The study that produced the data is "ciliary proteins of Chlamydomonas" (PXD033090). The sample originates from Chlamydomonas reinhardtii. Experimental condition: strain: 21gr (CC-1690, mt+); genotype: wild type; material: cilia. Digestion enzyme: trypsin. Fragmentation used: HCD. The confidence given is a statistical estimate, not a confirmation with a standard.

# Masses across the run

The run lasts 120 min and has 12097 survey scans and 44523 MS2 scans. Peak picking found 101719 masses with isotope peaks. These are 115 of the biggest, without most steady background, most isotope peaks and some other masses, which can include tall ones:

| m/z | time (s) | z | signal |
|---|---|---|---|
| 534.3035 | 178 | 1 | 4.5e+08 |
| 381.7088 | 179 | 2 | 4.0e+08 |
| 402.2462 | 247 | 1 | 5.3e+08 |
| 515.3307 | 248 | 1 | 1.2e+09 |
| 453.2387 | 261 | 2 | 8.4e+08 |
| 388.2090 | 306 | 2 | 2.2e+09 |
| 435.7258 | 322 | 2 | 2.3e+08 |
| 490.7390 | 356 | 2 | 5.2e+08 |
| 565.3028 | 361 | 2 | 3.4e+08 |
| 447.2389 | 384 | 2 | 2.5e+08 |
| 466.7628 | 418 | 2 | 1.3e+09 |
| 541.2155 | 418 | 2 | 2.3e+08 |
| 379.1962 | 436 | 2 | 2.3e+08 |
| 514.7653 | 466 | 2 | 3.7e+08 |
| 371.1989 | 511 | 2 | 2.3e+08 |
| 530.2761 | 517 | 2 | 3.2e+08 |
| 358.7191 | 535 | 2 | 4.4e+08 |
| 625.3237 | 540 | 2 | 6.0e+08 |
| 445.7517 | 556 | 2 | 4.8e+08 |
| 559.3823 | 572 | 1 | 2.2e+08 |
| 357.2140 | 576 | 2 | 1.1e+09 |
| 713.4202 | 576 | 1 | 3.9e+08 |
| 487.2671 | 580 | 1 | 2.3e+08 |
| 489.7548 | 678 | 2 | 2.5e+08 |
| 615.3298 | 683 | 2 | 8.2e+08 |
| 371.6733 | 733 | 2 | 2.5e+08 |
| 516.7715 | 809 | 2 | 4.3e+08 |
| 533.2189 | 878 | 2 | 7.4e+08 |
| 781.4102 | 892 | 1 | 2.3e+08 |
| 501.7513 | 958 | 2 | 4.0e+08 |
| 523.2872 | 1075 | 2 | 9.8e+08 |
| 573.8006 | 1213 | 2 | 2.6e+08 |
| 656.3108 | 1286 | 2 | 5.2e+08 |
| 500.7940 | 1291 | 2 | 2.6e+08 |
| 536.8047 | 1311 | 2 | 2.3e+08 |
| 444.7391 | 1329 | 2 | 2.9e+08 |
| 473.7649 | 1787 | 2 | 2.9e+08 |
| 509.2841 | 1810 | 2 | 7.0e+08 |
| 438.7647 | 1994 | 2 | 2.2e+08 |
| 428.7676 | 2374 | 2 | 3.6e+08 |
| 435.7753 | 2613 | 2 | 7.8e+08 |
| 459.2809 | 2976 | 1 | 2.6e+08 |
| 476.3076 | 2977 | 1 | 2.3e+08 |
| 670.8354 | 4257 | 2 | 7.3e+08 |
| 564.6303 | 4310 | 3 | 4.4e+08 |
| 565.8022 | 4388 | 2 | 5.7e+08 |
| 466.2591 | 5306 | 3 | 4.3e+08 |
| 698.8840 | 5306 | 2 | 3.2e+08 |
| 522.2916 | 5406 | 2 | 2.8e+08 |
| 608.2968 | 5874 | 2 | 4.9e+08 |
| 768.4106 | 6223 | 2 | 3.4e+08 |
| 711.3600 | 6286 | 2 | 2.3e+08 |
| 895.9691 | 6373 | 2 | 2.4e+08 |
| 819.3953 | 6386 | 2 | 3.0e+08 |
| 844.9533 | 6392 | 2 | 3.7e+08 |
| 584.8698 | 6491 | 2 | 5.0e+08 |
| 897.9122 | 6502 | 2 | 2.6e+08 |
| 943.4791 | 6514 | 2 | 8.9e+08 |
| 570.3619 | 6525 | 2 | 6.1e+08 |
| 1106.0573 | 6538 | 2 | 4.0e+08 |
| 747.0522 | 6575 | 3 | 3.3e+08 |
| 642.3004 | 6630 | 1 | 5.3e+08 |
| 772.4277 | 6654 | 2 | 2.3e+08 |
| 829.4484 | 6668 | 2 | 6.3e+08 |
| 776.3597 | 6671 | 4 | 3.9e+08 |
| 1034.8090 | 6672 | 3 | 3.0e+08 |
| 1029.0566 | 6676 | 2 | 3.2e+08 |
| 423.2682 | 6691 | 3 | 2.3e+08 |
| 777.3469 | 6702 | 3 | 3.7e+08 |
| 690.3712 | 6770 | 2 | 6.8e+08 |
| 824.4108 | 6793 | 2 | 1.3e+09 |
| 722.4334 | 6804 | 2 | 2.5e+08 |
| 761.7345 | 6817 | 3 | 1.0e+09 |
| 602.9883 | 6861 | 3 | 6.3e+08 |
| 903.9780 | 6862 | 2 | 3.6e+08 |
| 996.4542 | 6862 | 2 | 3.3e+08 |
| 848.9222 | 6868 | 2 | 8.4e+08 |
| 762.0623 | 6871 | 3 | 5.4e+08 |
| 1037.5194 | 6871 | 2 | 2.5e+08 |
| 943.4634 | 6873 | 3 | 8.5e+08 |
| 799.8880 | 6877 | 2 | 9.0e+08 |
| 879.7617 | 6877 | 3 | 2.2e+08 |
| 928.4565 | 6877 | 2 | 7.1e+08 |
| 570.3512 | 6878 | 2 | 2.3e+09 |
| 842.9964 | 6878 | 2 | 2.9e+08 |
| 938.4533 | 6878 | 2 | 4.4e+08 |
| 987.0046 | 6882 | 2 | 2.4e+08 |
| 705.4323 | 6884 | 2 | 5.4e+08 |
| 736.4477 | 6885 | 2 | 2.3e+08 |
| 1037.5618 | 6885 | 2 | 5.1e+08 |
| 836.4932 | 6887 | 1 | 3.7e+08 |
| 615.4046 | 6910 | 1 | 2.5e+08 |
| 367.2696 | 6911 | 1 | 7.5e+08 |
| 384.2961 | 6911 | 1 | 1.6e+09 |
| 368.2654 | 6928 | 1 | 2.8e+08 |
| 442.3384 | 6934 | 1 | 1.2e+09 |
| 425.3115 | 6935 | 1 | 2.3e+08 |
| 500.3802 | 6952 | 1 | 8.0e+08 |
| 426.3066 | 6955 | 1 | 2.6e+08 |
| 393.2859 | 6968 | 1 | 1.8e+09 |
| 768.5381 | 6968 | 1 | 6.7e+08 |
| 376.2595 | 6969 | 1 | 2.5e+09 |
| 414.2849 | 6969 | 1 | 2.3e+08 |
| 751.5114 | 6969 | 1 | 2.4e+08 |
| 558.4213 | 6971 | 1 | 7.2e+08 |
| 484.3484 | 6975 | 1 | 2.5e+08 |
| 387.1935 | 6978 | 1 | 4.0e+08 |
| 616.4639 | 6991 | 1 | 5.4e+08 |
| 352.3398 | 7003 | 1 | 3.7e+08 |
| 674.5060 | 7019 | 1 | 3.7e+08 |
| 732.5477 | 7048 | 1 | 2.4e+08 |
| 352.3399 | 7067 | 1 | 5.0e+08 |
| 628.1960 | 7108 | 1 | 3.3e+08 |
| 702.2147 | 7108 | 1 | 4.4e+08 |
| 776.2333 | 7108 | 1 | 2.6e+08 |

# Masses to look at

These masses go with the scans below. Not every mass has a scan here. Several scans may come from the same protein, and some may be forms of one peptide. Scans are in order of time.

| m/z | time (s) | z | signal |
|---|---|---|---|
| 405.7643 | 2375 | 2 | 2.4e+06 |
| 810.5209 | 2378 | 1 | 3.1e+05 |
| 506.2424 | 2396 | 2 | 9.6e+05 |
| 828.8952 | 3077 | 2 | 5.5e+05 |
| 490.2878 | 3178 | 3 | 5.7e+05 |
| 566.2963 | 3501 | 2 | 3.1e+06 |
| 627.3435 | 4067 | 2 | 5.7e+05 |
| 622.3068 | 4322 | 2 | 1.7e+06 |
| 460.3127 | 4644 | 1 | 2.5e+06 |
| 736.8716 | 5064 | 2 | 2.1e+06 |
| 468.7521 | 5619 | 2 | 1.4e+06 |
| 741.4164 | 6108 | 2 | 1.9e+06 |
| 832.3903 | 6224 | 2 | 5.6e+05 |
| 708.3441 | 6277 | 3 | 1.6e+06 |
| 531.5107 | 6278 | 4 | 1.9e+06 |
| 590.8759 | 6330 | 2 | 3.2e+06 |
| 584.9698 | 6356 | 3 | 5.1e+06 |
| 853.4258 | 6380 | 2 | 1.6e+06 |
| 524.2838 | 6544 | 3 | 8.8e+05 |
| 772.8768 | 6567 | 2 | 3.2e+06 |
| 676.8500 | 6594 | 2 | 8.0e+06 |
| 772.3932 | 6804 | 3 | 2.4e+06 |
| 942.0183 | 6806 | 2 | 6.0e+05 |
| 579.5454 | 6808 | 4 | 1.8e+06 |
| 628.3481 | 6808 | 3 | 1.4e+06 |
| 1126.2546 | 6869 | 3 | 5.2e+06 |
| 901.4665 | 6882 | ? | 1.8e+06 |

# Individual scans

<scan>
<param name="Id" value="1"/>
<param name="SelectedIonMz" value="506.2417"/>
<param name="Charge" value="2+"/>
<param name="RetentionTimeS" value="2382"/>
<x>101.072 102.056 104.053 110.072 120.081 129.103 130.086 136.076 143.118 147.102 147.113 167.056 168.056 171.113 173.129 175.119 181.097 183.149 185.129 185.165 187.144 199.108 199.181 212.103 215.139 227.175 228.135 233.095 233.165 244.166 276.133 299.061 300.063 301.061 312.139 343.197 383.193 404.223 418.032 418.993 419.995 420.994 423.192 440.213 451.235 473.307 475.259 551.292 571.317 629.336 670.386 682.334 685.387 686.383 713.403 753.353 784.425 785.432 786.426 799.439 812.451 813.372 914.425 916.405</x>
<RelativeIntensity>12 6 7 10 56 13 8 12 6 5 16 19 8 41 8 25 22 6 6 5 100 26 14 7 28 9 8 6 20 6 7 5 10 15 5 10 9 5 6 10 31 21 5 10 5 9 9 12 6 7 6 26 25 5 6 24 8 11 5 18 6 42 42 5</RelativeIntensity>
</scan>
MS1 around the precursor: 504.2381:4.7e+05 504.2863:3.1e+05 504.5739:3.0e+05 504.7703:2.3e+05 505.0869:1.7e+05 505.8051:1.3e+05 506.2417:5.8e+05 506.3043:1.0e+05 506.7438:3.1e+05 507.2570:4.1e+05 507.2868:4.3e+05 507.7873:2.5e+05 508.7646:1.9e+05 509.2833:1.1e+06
Proposed peptide: PTMMFQTR
Estimated probability: 0.99
Not ruled out: none
Marked peaks: 101.07 immonium Q, 104.05 immonium M, 120.08 immonium F, 171.11 a2, 175.12 y1, 181.10 b2-18, 199.11 b2, 312.14 b3-18, 404.22 y3, 551.29 y4, 682.33 y5, 813.37 y6, 914.43 y7

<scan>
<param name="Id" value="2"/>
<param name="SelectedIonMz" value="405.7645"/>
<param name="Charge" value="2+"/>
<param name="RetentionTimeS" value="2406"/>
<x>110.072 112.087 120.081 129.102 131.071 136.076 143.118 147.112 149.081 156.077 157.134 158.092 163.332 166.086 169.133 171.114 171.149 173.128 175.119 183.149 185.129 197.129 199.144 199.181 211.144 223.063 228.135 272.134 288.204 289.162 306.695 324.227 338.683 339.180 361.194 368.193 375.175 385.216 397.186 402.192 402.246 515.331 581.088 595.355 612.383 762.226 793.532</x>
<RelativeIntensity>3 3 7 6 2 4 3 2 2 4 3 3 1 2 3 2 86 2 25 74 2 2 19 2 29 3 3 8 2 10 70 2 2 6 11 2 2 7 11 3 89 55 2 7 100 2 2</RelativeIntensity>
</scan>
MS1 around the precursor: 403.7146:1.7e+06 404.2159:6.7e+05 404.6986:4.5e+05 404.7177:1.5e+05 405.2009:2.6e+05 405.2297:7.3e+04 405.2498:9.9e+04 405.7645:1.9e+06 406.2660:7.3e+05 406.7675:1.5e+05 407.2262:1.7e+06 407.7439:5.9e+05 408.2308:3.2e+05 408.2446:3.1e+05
Proposed peptide: VVPIINR
Estimated probability: 0.99
Not ruled out: none
Marked peaks: 112.09 immonium R-17, 158.09 y1-17, 169.13 int(VP-28), 171.15 a2, 175.12 y1, 183.15 int(PI-28), 197.13 int(VP), 199.14 b2, 211.14 int(PI), 228.14 int(IN), 272.13 y2-17, 289.16 y2, 306.70 y5(2+), 324.23 int(PII), 385.22 y3-17, 402.25 y3, 515.33 y4, 595.36 y5-17, 612.38 y5

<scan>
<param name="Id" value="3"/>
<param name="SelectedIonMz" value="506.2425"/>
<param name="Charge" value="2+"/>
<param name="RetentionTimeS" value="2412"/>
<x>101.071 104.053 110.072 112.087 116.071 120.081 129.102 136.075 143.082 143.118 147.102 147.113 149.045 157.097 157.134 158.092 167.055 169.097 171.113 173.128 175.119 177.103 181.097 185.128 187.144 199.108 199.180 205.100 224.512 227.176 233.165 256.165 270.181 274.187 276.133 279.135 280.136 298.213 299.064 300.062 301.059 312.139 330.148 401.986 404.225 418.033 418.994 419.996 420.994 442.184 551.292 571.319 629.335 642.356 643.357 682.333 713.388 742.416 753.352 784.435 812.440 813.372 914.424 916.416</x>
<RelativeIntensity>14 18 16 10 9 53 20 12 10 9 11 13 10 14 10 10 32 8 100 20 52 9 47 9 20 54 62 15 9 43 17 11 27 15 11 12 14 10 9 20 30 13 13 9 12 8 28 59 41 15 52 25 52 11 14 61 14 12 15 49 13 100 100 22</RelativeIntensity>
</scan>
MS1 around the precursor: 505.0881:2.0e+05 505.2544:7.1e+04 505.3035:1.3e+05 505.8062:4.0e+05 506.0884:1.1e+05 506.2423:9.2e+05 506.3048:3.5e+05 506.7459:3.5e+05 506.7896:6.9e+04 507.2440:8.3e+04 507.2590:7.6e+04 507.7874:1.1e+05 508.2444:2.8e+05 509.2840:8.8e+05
Same precursor as scan 1. Shared peaks include scan 1's b2, y1, y3, y4, y5, y6 and y7.
Proposed peptide: PTMMFQTR
Estimated probability: 0.99
Not ruled out: none
Marked peaks: 101.07 immonium Q, 104.05 immonium M, 112.09 immonium R-17, 120.08 immonium F, 158.09 y1-17, 171.11 a2, 175.12 y1, 181.10 b2-18, 199.11 b2, 276.13 int(FQ), 312.14 b3-18, 330.15 b3, 404.23 y3, 551.29 y4, 682.33 y5, 813.37 y6, 914.42 y7

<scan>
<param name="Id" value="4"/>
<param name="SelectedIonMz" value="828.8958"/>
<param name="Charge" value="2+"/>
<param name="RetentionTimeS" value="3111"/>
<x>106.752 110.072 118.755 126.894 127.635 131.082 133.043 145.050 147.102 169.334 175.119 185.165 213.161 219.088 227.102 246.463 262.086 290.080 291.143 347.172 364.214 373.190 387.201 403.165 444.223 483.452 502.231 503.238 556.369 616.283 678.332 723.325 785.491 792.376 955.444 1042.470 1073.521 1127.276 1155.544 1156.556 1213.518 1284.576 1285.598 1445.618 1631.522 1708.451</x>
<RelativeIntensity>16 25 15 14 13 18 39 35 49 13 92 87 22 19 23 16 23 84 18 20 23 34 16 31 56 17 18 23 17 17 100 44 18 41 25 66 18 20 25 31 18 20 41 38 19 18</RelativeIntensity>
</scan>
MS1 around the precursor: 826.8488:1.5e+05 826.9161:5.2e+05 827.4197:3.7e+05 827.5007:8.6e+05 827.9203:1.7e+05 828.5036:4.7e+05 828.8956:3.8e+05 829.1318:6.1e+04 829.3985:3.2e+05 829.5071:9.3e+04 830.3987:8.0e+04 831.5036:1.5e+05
Proposed peptide: LVC(+57.02)ELSYNPHGPDR
Estimated probability: 0.99
Not ruled out: none
Marked peaks: 110.07 immonium H, 133.04 immonium C(cam), 175.12 y1, 185.17 a2, 213.16 b2, 262.09 int(C(+57.02)E-28), 290.08 int(C(+57.02)E), 373.19 b3, 387.20 y3, 403.17 int(C(+57.02)EL), 444.22 y4, 502.23 b4, 678.33 y6, 792.38 y7, 955.44 y8, 1042.47 y9, 1155.54 y10, 1156.56 y10 iso1, 1284.58 y11

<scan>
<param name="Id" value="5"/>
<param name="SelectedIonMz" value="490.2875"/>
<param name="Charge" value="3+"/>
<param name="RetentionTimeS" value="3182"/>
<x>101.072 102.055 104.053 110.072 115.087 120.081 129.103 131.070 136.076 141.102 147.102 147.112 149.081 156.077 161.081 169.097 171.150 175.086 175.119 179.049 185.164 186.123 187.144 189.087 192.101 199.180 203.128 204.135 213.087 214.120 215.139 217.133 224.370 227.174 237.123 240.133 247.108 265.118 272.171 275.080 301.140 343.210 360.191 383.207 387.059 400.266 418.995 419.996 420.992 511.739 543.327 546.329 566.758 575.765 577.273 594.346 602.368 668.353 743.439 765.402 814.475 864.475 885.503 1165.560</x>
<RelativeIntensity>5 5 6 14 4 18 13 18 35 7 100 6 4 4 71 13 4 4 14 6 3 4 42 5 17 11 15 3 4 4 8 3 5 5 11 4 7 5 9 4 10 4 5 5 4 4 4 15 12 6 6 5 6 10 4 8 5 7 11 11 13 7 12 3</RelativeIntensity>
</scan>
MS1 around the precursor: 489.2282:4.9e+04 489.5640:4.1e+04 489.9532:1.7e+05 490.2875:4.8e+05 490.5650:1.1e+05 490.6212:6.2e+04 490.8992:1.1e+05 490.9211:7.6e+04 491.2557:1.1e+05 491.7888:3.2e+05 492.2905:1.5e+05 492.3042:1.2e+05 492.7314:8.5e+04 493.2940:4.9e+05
Proposed peptide: YTLLLNGVGHKPR picked at isotope +1
Estimated probability: 0.85
Not ruled out: none
Marked peaks: 110.07 immonium H, 136.08 immonium Y, 175.12 y1, 237.12 a2, 247.11 b2-18, 265.12 b2, 272.17 y2, 360.19 b3-18, 400.27 y3, 594.35 y5, 602.37 y11(2+), 864.48 y8

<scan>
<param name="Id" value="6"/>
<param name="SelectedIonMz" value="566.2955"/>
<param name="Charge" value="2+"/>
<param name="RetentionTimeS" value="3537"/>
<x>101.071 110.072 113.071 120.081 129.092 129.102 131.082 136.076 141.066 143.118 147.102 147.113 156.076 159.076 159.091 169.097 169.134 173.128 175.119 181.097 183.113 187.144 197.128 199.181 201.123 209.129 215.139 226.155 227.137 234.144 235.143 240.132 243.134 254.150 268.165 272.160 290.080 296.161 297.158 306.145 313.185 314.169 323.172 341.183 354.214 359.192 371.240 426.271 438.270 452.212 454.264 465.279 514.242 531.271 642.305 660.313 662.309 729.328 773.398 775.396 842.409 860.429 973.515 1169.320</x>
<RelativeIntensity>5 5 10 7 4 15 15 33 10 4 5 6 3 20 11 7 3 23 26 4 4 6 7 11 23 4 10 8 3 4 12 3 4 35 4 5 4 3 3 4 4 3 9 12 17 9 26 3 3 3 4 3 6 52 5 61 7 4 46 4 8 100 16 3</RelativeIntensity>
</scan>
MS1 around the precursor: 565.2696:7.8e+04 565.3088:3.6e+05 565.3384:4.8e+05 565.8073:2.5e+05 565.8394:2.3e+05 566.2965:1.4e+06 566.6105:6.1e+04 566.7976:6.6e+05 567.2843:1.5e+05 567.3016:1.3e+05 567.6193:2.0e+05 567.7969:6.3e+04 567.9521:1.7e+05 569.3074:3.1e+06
Proposed peptide: GTLSLEC(+57.02)PVR
Estimated probability: 0.99
Not ruled out: none
Marked peaks: 131.08 a2, 141.07 b2-18, 159.08 b2, 169.13 int(PV-28), 173.13 int(LS-28), 175.12 y1, 183.11 int(LS-18), 187.14 int(TL-28), 197.13 int(PV), 201.12 int(LS), 215.14 int(TL), 243.13 int(LE), 254.15 b3-18, 272.16 b3, 290.08 int(EC(+57.02)), 341.18 b4-18, 354.21 y3-17, 359.19 b4, 371.24 y3, 454.26 b5-18, 514.24 y4-17, 531.27 y4, 642.31 y5-18, 660.31 y5, 773.40 y6, 860.43 y7, 973.52 y8

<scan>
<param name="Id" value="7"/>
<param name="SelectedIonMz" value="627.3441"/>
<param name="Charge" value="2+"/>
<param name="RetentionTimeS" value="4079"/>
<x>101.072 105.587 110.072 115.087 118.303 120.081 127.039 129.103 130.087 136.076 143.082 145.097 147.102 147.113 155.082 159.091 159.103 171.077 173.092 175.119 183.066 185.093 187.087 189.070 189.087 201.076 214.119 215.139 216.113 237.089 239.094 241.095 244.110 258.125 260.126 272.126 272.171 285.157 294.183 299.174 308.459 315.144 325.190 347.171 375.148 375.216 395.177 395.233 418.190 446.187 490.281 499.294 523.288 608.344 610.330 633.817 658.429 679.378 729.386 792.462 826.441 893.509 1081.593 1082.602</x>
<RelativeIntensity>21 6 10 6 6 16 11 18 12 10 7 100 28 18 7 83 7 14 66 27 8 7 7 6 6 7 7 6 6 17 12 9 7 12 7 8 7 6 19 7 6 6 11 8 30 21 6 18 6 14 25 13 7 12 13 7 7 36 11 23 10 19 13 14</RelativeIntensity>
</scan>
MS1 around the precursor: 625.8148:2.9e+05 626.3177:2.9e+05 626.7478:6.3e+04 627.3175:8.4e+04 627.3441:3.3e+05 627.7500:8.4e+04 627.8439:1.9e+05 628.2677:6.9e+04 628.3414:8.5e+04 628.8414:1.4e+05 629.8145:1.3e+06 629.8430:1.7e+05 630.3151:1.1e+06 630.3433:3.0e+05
Proposed peptide: TASTTLANVTFK
Estimated probability: 0.99
Not ruled out: none
Marked peaks: 120.08 immonium F, 129.10 y1-18, 130.09 y1-17, 145.10 a2, 147.11 y1, 155.08 b2-18, 173.09 b2, 260.13 b3, 285.16 int(ANV), 294.18 y2, 299.17 int(LAN), 395.23 y3, 608.34 y5, 679.38 y6, 792.46 y7, 893.51 y8, 1081.59 y10, 1082.60 y10 iso1

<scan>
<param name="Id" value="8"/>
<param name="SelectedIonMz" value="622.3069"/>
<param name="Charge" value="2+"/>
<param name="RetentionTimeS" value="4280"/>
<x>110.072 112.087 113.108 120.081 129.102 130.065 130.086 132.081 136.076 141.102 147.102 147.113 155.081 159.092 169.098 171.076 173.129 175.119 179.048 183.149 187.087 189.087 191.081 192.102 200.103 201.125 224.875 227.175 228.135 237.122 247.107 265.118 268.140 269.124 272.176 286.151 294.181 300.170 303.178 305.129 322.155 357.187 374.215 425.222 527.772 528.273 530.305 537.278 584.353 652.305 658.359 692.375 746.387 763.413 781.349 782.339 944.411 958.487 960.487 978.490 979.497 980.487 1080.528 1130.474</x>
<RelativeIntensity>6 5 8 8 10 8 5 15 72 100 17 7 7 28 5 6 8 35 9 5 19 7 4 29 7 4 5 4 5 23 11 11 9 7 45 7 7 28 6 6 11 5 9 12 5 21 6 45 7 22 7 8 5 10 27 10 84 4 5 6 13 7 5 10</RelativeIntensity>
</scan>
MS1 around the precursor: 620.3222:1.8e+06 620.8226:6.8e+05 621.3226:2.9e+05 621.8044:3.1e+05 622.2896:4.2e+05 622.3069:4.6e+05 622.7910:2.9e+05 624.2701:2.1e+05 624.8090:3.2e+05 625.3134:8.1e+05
Proposed peptide: YTSEAGPIMFK
Estimated probability: 0.95
Not ruled out: none
Marked peaks: 120.08 immonium F, 129.10 y1-18, 130.09 y1-17, 136.08 immonium Y, 147.11 y1, 237.12 a2, 247.11 b2-18, 265.12 b2, 294.18 y2, 425.22 y3, 692.38 y6, 746.39 y7-17, 763.41 y7, 979.50 y9, 1080.53 y10

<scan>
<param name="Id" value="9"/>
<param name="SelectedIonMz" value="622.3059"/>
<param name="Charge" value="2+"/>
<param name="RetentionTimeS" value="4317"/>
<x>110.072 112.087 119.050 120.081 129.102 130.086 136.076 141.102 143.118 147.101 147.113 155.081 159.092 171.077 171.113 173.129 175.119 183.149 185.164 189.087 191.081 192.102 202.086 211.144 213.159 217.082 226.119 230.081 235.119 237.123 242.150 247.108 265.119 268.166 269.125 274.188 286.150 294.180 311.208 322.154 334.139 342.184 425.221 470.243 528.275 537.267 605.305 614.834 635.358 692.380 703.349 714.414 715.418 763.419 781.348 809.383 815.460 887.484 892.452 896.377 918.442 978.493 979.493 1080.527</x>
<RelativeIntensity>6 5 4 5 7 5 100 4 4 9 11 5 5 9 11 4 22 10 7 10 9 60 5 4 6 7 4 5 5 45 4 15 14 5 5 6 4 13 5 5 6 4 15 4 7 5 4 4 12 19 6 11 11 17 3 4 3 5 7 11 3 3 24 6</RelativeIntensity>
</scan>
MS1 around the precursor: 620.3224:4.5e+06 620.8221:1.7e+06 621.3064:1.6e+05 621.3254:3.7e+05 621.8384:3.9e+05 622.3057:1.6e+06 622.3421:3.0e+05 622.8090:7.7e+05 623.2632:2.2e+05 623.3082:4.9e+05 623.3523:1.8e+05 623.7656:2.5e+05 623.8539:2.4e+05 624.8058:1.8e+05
Same precursor as scan 8. Recurring here: scan 8's b2, y1, y2, y3, y6, y7, y9 and y10.
Proposed peptide: YTSEAGPIMFK
Estimated probability: 0.99
Not ruled out: none
Marked peaks: 120.08 immonium F, 129.10 y1-18, 130.09 y1-17, 136.08 immonium Y, 147.11 y1, 155.08 int(GP), 171.08 int(TS-18), 183.15 int(PI-28), 189.09 int(TS), 211.14 int(PI), 217.08 int(SE), 226.12 int(AGP), 237.12 a2, 247.11 b2-18, 265.12 b2, 268.17 int(GPI), 294.18 y2, 334.14 b3-18, 342.18 int(PIM), 425.22 y3, 635.36 y5, 692.38 y6, 763.42 y7, 892.45 y8, 979.49 y9, 1080.53 y10

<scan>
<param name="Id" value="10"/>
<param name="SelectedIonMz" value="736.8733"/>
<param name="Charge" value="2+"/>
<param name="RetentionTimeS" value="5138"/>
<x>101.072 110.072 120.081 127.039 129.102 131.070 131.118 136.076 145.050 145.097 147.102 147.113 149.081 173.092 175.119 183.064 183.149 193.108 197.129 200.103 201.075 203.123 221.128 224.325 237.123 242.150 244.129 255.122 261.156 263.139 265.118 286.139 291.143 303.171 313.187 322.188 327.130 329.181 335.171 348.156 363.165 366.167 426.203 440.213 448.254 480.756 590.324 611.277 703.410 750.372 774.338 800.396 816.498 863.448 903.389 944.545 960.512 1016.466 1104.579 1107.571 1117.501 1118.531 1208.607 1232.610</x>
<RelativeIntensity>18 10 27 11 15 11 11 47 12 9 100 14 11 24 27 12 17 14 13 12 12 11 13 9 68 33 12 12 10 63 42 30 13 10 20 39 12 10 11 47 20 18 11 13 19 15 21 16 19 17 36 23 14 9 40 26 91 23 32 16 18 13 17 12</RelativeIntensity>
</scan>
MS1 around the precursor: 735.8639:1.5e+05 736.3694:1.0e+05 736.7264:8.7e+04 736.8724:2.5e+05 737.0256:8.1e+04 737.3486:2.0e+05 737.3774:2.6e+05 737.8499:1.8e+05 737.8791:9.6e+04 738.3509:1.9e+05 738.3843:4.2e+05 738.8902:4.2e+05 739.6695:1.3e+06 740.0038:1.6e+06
Proposed peptide: TYTFPLTNTSTAR
Estimated probability: 0.99
Not ruled out: none
Marked peaks: 120.08 immonium F, 136.08 immonium Y, 175.12 y1, 237.12 a2, 265.12 b2, 329.18 int(LTN), 348.16 b3-18, 366.17 b3, 480.76 y9(2+), 750.37 y7, 863.45 y8, 960.51 y9, 1107.57 y10, 1208.61 y11

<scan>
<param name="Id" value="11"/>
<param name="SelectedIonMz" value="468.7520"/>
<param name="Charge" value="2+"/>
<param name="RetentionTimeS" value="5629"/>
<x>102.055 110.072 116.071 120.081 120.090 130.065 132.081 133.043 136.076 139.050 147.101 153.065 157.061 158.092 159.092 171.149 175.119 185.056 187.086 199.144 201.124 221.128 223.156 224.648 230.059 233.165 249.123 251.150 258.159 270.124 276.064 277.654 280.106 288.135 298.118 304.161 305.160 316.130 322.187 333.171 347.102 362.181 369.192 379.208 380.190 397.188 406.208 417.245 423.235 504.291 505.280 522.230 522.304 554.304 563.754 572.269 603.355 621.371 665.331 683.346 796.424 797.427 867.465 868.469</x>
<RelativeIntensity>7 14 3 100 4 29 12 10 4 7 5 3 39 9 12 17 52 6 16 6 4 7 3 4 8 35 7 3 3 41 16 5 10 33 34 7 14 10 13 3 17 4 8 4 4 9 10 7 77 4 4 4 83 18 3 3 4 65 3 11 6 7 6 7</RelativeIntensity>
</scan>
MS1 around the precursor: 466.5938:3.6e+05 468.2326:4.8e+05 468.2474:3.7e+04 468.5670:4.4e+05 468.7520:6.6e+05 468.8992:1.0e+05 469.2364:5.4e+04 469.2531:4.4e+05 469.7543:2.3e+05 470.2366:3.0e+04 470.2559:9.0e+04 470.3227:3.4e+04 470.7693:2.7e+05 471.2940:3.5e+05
Proposed peptide: EWVVTFR
Estimated probability: 0.99
Not ruled out: none
Marked peaks: 102.06 a1, 120.08 immonium F, 158.09 y1-17, 159.09 immonium W, 171.15 int(VV-28), 175.12 y1, 199.14 int(VV), 201.12 int(VT), 221.13 int(TF-28), 249.12 int(TF), 288.14 a2, 298.12 b2-18, 305.16 y2-17, 316.13 b2, 322.19 y2, 397.19 b3-18, 406.21 y3-17, 423.24 y3, 504.29 y4-18, 505.28 y4-17, 522.30 y4, 603.36 y5-18, 621.37 y5

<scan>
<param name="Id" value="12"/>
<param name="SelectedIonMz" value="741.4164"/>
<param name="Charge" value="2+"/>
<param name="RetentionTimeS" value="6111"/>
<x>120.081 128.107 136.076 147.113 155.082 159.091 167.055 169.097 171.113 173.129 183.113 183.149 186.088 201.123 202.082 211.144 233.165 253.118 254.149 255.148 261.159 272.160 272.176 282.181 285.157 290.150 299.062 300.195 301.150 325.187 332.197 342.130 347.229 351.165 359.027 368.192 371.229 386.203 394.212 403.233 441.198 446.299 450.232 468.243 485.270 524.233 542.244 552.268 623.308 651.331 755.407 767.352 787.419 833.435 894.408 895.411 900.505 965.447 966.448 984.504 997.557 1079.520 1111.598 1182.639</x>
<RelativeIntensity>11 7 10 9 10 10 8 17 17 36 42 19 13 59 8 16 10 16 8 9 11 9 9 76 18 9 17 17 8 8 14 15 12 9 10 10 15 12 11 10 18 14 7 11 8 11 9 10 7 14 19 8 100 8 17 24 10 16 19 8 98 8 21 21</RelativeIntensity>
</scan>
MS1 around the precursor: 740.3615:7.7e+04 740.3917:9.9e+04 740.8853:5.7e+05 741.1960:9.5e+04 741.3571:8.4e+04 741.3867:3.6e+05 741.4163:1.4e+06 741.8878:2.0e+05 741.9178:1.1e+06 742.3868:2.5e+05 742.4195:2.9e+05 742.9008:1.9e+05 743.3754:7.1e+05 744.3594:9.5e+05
Proposed peptide: VTVANPLPEDVTVK
Estimated probability: 0.99
Not ruled out: none
Marked peaks: 147.11 y1, 171.11 int(VA), 173.13 a2, 183.11 b2-18, 183.15 int(PL-28), 186.09 int(AN), 201.12 b2, 211.14 int(PL), 254.15 int(TVA-18), 272.16 int(TVA), 282.18 b3-18, 285.16 int(VAN), 300.20 b3, 325.19 int(NPL), 342.13 int(PED), 347.23 y3, 371.23 b4, 386.20 int(TVAN), 394.21 y7(2+), 441.20 int(PEDV), 446.30 y4, 468.24 b5-17, 485.27 b5, 542.24 int(PEDVT), 552.27 int(PLPED), 651.33 int(PLPEDV), 787.42 y7, 900.51 y8, 997.56 y9, 1111.60 y10, 1182.64 y11

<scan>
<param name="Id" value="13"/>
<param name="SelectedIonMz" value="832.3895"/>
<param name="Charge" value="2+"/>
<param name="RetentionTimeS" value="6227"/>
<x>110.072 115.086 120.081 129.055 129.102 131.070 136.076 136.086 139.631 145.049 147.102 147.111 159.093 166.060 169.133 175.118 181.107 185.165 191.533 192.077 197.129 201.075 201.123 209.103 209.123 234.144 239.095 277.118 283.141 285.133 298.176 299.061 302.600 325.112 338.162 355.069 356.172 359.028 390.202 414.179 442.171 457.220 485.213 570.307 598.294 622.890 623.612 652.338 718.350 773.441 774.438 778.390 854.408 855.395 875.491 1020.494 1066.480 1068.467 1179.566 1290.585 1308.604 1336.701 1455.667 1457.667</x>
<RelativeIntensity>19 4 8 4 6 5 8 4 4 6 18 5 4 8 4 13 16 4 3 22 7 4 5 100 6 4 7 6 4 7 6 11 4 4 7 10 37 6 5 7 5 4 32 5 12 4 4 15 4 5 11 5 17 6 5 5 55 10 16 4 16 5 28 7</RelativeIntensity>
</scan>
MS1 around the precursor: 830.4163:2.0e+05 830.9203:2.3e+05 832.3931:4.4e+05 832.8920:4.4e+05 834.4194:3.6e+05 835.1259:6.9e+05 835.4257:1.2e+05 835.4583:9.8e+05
Proposed peptide: AHFELPDSDYLSGGR
Estimated probability: 0.99
Not ruled out: none
Marked peaks: 110.07 immonium H, 120.08 immonium F, 136.08 immonium Y, 175.12 y1, 181.11 a2, 201.12 int(LS), 209.10 b2, 277.12 int(FE), 285.13 int(HF), 338.16 b3-18, 356.17 b3, 390.20 int(FEL), 414.18 int(HFE), 457.22 a4, 485.21 b4, 570.31 a5, 598.29 b5, 652.34 y6, 854.41 y8, 1066.48 y10, 1179.57 y11, 1290.59 y12-18, 1308.60 y12, 1455.67 y13

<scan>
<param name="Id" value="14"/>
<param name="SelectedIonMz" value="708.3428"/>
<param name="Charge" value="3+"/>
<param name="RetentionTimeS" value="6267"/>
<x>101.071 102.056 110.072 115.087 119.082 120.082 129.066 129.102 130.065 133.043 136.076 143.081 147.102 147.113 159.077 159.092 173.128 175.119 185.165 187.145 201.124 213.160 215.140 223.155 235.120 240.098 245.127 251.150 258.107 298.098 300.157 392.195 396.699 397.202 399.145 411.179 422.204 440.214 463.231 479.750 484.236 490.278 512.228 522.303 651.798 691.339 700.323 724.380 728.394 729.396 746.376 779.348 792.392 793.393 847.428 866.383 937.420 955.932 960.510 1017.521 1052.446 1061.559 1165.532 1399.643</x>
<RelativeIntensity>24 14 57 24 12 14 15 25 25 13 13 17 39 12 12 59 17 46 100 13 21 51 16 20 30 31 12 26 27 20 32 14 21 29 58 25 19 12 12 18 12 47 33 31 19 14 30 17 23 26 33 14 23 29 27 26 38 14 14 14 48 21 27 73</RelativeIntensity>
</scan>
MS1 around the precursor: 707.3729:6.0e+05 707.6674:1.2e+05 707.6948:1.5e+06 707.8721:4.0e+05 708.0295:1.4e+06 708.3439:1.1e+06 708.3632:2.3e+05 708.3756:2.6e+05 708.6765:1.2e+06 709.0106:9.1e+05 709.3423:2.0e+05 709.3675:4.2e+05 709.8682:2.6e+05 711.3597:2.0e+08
Proposed peptide: VLTC(+57.02)HIPHLDASC(+57.02)EPFAR
Estimated probability: 0.99
Not ruled out: none
Marked peaks: 102.06 immonium E, 110.07 immonium H, 120.08 immonium F, 133.04 immonium C(cam), 175.12 y1, 185.17 a2, 213.16 b2, 300.16 int(LDA), 399.15 int(TC(+57.02)H), 411.18 int(C(+57.02)HI), 463.23 int(PHLD), 479.75 b8(2+), 490.28 y4, 512.23 int(LTC(+57.02)H), 651.80 y11(2+), 700.32 y12(2+), 724.38 b6, 779.35 y6, 866.38 y7, 937.42 y8, 955.93 y16(2+), 1052.45 y9, 1165.53 y10, 1399.64 y12

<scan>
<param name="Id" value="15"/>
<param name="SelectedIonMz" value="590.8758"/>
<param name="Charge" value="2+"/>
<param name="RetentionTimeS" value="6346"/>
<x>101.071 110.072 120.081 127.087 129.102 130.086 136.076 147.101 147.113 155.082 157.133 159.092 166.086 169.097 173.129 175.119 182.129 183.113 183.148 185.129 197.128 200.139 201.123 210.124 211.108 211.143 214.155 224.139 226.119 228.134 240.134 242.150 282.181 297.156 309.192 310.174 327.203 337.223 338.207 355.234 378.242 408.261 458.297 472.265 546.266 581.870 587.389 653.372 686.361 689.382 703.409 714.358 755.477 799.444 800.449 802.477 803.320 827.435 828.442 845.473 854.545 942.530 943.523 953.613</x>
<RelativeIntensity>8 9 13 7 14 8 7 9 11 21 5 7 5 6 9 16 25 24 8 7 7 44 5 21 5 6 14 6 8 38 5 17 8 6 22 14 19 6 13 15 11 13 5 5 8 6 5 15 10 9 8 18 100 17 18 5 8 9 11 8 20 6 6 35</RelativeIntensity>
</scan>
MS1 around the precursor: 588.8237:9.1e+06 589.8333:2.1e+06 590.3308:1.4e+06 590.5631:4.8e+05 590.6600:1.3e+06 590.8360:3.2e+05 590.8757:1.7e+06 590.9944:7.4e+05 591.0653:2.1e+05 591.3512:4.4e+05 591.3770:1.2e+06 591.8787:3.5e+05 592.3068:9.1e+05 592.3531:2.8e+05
Proposed peptide: QVVVPATVVLR
Estimated probability: 0.99
Not ruled out: none
Marked peaks: 101.07 a1, 169.10 int(PA), 173.13 int(TV-28), 175.12 y1, 183.11 int(TV-18), 197.13 int(VP), 200.14 a2, 201.12 int(TV), 210.12 b2-18, 211.11 b2-17, 228.13 b2, 309.19 b3-18, 310.17 b3-17, 327.20 b3, 378.24 y7(2+), 408.26 b4-18, 581.87 p-18(2+), 587.39 y5, 755.48 y7, 854.55 y8, 953.61 y9
Likely co-fragmented peptide: RPEYPALPGVGSVEAVK, charge 3, m/z 590.33; its peaks: 147.11 y1, 546.27 b4, 689.38 y7, 714.36 b6, 827.44 b7, 845.47 y9, 942.53 y10

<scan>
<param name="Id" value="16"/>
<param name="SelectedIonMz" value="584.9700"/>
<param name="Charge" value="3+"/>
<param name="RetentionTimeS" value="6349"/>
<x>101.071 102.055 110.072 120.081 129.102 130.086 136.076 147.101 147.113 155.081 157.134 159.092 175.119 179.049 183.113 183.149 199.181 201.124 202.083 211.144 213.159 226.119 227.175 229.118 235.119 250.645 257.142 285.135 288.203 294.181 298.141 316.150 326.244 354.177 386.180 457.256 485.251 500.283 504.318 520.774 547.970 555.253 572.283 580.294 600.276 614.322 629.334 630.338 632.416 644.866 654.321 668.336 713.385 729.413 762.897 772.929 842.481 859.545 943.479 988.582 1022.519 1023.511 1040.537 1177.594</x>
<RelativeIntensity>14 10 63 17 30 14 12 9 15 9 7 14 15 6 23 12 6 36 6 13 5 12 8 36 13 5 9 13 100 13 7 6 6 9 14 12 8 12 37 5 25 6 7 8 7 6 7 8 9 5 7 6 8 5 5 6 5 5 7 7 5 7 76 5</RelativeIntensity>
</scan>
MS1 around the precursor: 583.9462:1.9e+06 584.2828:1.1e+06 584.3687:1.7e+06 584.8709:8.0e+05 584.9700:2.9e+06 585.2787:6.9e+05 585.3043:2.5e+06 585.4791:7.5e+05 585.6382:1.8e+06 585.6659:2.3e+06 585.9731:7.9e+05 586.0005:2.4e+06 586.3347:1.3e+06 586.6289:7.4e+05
Proposed peptide: LDVTFHPTEVNPDIR
Estimated probability: 0.99
Not ruled out: none
Marked peaks: 102.06 immonium E, 110.07 immonium H, 120.08 immonium F, 175.12 y1, 201.12 a2, 229.12 b2, 235.12 int(HP), 250.65 y4(2+), 257.14 int(FH-28), 285.14 int(FH), 288.20 y2, 298.14 int(DVT-18), 316.15 int(DVT), 386.18 int(TFH), 485.25 int(VTFH), 500.28 y4, 520.77 y9(2+), 580.29 y10-18(2+), 614.32 y5, 654.32 y11-17(2+), 762.90 y13(2+), 943.48 y8, 1022.52 y9-18, 1023.51 y9-17, 1040.54 y9, 1177.59 y10
Likely co-fragmented peptide: LPGAQSGGVENLKPLFK, charge 3, m/z 585.67; its peaks: 147.11 y1, 211.14 b2, 294.18 y2, 504.32 y4, 632.42 y5, 668.34 b8, 859.55 y7, 988.58 y8

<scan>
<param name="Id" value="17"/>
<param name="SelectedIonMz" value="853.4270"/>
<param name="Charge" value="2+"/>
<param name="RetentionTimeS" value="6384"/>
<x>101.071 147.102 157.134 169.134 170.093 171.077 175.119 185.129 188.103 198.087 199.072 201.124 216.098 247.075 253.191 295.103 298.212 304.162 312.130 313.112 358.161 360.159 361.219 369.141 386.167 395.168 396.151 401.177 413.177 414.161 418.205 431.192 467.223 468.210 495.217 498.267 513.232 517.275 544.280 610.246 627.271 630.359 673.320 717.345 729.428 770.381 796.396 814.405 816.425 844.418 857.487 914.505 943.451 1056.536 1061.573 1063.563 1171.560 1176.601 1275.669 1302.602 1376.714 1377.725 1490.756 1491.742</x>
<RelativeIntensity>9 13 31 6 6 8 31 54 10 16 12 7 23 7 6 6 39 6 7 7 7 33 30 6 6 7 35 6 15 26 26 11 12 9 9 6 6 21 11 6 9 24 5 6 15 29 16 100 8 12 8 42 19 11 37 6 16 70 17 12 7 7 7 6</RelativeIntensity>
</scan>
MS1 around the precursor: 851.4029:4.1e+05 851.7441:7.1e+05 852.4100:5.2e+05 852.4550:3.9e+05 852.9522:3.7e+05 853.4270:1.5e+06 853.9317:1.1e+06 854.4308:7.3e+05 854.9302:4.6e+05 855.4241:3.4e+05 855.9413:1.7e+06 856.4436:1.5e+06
Proposed peptide: QSNTVDFGQVLVNER
Estimated probability: 0.99
Not ruled out: none
Marked peaks: 101.07 a1, 175.12 y1, 188.10 a2, 198.09 b2-18, 199.07 b2-17, 201.12 int(TV), 216.10 b2, 304.16 y2, 312.13 b3-18, 313.11 b3-17, 401.18 y3-17, 413.18 b4-18, 414.16 b4-17, 418.21 y3, 431.19 b4, 513.23 b5-17, 517.28 y4, 627.27 b6-18, 630.36 y5, 729.43 y6, 844.42 p-18(2+), 857.49 y7, 914.51 y8, 1061.57 y9, 1176.60 y10, 1275.67 y11, 1376.71 y12, 1377.73 y12 iso1, 1490.76 y13

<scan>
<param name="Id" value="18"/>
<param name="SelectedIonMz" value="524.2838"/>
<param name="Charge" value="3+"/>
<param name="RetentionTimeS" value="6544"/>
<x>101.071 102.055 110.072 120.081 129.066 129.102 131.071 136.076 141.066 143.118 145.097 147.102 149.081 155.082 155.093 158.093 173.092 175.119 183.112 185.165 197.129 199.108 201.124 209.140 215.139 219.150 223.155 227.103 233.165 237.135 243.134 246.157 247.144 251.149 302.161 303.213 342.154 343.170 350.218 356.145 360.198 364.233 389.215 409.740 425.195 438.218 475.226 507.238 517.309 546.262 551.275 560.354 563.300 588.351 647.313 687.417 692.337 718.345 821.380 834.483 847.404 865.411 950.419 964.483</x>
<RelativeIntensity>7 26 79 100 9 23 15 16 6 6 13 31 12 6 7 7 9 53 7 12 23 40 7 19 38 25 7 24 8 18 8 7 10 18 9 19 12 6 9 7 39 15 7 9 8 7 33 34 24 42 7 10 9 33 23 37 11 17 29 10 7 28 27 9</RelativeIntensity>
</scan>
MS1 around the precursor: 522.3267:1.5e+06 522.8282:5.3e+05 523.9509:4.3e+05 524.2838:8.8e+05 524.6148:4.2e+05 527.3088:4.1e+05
Proposed peptide: ELLLHVFATADNAR picked at isotope +1
Estimated probability: 0.90
Not ruled out: none
Marked peaks: 102.06 a1, 110.07 immonium H, 120.08 immonium F, 145.10 int(AT-28), 155.08 int(AT-18), 158.09 y1-17, 173.09 int(AT), 175.12 y1, 209.14 int(HV-28), 215.14 a2, 219.15 int(VF-28), 223.16 int(LH-28), 237.14 int(HV), 243.13 b2, 246.16 y2, 247.14 int(VF), 251.15 int(LH), 343.17 y3-17, 350.22 int(LHV), 360.20 y3, 364.23 int(LLH), 475.23 y4, 546.26 y5, 551.28 y10(2+), 588.35 b5-18, 647.31 y6, 687.42 b6-18, 718.35 y7, 834.48 b7-18, 847.40 y8-18, 865.41 y8, 964.48 y9

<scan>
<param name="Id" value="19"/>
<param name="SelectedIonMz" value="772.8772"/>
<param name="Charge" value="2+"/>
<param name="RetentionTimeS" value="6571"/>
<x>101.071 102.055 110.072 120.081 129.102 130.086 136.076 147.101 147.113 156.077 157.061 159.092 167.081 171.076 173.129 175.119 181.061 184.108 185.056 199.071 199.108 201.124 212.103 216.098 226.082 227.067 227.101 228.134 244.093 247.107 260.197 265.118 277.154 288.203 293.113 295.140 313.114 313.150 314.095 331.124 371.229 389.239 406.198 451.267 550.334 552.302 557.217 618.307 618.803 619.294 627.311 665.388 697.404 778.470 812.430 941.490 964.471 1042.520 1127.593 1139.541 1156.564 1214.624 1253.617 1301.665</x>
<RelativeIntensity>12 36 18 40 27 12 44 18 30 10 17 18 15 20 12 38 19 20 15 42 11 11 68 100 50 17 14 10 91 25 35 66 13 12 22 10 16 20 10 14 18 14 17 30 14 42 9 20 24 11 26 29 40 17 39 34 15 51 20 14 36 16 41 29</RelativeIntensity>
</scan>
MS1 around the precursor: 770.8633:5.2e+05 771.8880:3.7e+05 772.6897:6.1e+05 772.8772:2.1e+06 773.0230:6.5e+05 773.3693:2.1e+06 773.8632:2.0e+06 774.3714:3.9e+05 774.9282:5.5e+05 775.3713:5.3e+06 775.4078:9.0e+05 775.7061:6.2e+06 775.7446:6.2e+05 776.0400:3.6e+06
Proposed peptide: NESSGEYLLYELK
Estimated probability: 0.99
Not ruled out: none
Marked peaks: 102.06 immonium E, 129.10 y1-18, 130.09 y1-17, 136.08 immonium Y, 147.11 y1, 216.10 a2, 226.08 b2-18, 227.07 b2-17, 244.09 b2, 260.20 y2, 313.11 b3-18, 314.10 b3-17, 331.12 b3, 371.23 y3-18, 389.24 y3, 406.20 int(EYL), 552.30 y4, 665.39 y5, 778.47 y6, 1127.59 y9, 1214.62 y10, 1301.67 y11
Likely co-fragmented peptide: EYPNTEDFVYLR, charge 2, m/z 773.36; its peaks: 175.12 y1, 288.20 y2, 293.11 b2, 451.27 y3, 550.33 y4, 697.40 y5, 812.43 y6, 1042.52 y8, 1156.56 y9, 1253.62 y10

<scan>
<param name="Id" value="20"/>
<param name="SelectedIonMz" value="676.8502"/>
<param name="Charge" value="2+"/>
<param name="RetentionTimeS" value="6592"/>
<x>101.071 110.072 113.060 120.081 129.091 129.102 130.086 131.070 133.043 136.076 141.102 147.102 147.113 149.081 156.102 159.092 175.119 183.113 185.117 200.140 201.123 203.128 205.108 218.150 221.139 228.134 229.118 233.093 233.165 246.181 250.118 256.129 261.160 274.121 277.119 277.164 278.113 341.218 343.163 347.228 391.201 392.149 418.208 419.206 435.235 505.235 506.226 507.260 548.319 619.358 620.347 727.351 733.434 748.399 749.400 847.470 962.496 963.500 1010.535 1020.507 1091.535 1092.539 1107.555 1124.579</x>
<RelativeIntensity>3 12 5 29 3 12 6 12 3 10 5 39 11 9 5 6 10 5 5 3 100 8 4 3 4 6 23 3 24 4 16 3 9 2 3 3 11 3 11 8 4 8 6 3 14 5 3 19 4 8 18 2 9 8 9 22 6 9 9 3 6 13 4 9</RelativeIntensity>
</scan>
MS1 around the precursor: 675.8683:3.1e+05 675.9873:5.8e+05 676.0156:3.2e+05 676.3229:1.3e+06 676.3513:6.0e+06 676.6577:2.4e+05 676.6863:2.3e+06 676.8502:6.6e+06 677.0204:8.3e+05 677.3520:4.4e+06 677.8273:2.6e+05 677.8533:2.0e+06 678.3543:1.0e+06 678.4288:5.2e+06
Proposed peptide: DINYNLLC(+57.02)TVK
Estimated probability: 0.99
Not ruled out: none
Marked peaks: 129.10 y1-18, 130.09 y1-17, 133.04 immonium C(cam), 136.08 immonium Y, 147.11 y1, 200.14 int(IN-28), 201.12 a2, 228.13 int(IN), 229.12 b2, 246.18 y2, 250.12 int(NY-28), 274.12 int(LC(+57.02)), 278.11 int(NY), 341.22 int(NLL), 343.16 b3, 347.23 y3, 391.20 int(INY), 506.23 b4, 507.26 y4, 620.35 y5, 733.43 y6, 847.47 y7, 1010.54 y8, 1107.56 y9-17, 1124.58 y9

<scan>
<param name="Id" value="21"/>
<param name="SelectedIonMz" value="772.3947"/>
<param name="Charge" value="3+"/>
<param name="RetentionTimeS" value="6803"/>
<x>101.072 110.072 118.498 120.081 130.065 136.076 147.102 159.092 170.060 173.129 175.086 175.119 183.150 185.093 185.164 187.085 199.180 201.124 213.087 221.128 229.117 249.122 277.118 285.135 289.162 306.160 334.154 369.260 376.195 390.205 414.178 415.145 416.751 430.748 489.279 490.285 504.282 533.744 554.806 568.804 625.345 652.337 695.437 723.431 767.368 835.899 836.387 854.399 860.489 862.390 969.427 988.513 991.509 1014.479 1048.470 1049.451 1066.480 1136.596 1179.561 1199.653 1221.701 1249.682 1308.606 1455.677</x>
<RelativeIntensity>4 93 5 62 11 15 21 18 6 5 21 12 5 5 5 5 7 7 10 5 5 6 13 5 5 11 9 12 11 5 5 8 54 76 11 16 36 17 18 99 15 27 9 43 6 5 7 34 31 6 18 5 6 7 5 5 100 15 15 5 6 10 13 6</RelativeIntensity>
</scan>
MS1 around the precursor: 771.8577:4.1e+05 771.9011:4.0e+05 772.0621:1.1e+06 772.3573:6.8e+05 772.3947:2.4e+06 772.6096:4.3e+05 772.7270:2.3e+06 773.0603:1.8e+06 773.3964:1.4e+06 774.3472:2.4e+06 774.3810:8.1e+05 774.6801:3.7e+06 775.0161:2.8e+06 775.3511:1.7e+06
Against scan 13, the neutral mass is about 651.40 Da heavier. Shared peaks include scan 13's y1, y6, y8, y10, y11, y12 and y13. Moved by the same mass: scan 13's b2 to 860.49 (b7 here), b4 to 1136.60 (b9 here), b5 to 1249.68 (b10 here).
Proposed peptide: VLRPWAHFELPDSDYLSGGR
Estimated probability: 0.99
Not ruled out: none
Marked peaks: 110.07 immonium H, 120.08 immonium F, 136.08 immonium Y, 159.09 immonium W, 173.13 int(LS-28), 175.12 y1, 185.09 int(PD-28), 185.16 a2, 201.12 int(LS), 213.09 int(PD), 249.12 int(FE-28), 277.12 int(FE), 285.14 int(HF), 289.16 y3, 369.26 b3, 376.20 y4, 390.21 int(FEL), 414.18 int(HFE), 415.15 int(PDSD), 430.75 b7(2+), 489.28 y5, 504.28 b8(2+), 533.74 y10(2+), 568.80 b9(2+), 625.35 b10(2+), 652.34 y6, 695.44 a6, 723.43 b6, 767.37 y7, 836.39 y8-18, 854.40 y8, 860.49 b7, 969.43 y9, 1048.47 y10-18, 1049.45 y10-17, 1066.48 y10, 1136.60 b9, 1179.56 y11, 1249.68 b10, 1308.61 y12, 1455.68 y13

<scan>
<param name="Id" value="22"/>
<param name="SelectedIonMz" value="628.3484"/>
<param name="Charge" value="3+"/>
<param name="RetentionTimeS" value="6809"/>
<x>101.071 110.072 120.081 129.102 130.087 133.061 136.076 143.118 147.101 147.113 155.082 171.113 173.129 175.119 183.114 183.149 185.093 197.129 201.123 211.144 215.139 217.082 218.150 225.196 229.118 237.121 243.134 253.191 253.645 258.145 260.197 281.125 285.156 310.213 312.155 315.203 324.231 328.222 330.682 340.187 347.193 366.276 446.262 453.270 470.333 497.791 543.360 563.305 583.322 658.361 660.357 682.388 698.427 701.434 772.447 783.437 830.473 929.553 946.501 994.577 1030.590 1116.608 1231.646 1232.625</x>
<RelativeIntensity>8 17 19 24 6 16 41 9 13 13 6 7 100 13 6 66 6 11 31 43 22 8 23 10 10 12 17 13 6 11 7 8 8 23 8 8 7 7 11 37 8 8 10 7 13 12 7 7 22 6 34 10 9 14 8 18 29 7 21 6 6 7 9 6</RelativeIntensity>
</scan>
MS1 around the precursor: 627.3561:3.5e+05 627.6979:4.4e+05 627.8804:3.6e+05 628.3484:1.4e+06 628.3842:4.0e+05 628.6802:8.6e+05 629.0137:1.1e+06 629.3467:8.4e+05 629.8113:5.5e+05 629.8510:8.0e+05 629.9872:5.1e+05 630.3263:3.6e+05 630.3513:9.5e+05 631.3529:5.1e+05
Proposed peptide: SLPLEINGLYTVHVEAK
Estimated probability: 0.99
Not ruled out: none
Marked peaks: 110.07 immonium H, 129.10 y1-18, 130.09 y1-17, 136.08 immonium Y, 147.11 y1, 173.13 a2, 183.11 b2-18, 201.12 b2, 218.15 y2, 285.16 int(ING), 324.23 int(LPL), 340.19 int(PLE), 347.19 y3, 446.26 y4, 453.27 int(LPLE), 583.32 y5, 682.39 y6, 783.44 y7, 946.50 y8, 1116.61 y10

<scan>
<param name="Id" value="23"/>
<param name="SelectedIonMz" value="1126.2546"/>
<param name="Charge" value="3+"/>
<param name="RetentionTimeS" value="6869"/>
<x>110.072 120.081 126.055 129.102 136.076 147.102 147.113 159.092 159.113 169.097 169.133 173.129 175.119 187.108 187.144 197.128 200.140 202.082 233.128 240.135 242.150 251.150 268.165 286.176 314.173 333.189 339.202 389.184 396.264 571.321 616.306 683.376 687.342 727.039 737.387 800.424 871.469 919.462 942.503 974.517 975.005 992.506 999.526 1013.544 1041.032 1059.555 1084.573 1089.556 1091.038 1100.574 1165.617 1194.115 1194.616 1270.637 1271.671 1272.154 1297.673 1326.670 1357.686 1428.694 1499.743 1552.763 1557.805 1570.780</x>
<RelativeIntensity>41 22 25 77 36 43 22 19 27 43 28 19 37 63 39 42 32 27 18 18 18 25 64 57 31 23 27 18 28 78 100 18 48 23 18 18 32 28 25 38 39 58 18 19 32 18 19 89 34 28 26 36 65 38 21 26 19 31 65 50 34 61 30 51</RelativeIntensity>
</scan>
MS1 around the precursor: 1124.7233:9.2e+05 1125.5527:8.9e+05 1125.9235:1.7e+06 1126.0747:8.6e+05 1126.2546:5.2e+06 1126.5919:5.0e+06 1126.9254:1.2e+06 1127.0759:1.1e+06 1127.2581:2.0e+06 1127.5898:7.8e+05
Proposed peptide: SVVVDYGLGVGPDGLPVAKPEPEPQVTEVAGSGR picked at isotope +1
Estimated probability: 0.90
Not ruled out: none
Marked peaks: 136.08 immonium Y, 159.11 a2, 169.10 b2-18, 175.12 y1, 187.11 b2, 202.08 int(GSG), 268.17 b3-18, 286.18 b3, 314.17 int(VVD), 396.26 int(PVAK), 974.52 y19(2+), 1059.56 y21(2+), 1100.57 y11, 1165.62 y23(2+), 1194.12 y24(2+), 1194.62 y24(2+) iso1, 1272.15 y26(2+), 1326.67 y13, 1552.76 y15

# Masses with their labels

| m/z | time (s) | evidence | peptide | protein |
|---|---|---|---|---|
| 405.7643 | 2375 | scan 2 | VVPIINR | Uncharacterized protein (A0A2K3E6E5) |
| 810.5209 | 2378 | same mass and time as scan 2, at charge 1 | VVPIINR | Uncharacterized protein (A0A2K3E6E5) |
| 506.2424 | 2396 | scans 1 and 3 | PTMMFQTR | Uncharacterized protein (A0A2K3E6E5) |
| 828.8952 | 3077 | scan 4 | LVC(+57.02)ELSYNPHGPDR | Uncharacterized protein (A0A2K3E6E5) |
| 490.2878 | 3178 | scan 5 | YTLLLNGVGHKPR picked at isotope +1 | Uncharacterized protein (A0A2K3E6E5) |
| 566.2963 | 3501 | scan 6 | GTLSLEC(+57.02)PVR | Uncharacterized protein (A0A2K3E6E5) |
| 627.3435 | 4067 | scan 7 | TASTTLANVTFK | Uncharacterized protein (A0A2K3E6E5) |
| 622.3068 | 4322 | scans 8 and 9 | YTSEAGPIMFK | Uncharacterized protein (A0A2K3E6E5) |
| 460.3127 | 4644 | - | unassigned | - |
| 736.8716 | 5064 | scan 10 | TYTFPLTNTSTAR | Uncharacterized protein (A0A2K3E6E5) |
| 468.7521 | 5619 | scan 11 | EWVVTFR | Uncharacterized protein (A0A2K3E6E5) |
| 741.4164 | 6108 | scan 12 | VTVANPLPEDVTVK | Uncharacterized protein (A0A2K3E6E5) |
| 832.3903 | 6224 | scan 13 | AHFELPDSDYLSGGR | Uncharacterized protein (A0A2K3E6E5) |
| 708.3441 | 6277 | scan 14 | VLTC(+57.02)HIPHLDASC(+57.02)EPFAR | Uncharacterized protein (A0A2K3E6E5) |
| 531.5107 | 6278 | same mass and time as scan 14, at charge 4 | VLTC(+57.02)HIPHLDASC(+57.02)EPFAR | Uncharacterized protein (A0A2K3E6E5) |
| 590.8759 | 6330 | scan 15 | QVVVPATVVLR | Uncharacterized protein (A0A2K3E6E5) |
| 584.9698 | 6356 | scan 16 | LDVTFHPTEVNPDIR | Uncharacterized protein (A0A2K3E6E5) |
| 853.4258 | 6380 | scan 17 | QSNTVDFGQVLVNER | Uncharacterized protein (A0A2K3E6E5) |
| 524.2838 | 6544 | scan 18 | ELLLHVFATADNAR picked at isotope +1 | Uncharacterized protein (A0A2K3E6E5) |
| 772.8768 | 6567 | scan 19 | NESSGEYLLYELK | Uncharacterized protein (A0A2K3E6E5) |
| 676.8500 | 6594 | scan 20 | DINYNLLC(+57.02)TVK | Uncharacterized protein (A0A2K3E6E5) |
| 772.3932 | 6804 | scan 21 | VLRPWAHFELPDSDYLSGGR | Uncharacterized protein (A0A2K3E6E5) |
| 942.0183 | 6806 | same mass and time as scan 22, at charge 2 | SLPLEINGLYTVHVEAK | Uncharacterized protein (A0A2K3E6E5) |
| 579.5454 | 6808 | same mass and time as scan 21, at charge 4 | VLRPWAHFELPDSDYLSGGR | Uncharacterized protein (A0A2K3E6E5) |
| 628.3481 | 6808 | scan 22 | SLPLEINGLYTVHVEAK | Uncharacterized protein (A0A2K3E6E5) |
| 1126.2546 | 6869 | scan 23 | SVVVDYGLGVGPDGLPVAKPEPEPQVTEVAGSGR picked at isotope +1 | Uncharacterized protein (A0A2K3E6E5) |
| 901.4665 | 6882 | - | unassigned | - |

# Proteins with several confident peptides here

- Scans 1, 2, 3, 4, 5, 6, 7, 8, 9, 10, 11, 12, 13, 14, 15, 16, 17, 18, 19, 20, 21, 22 and 23: 21 peptides of Uncharacterized protein (CHLRE_01g025400v5, A0A2K3E6E5). These scans cover residues 3575-3654, 3707-3724, 3730-3749, 3954-3964, 4001-4015, 4057-4070, 4086-4098, 4167-4173, 4183-4199, 4231-4237, 4380-4394, 4589-4613, 4623-4632, 4639-4652 and 4659-4669 of its 4929 residues.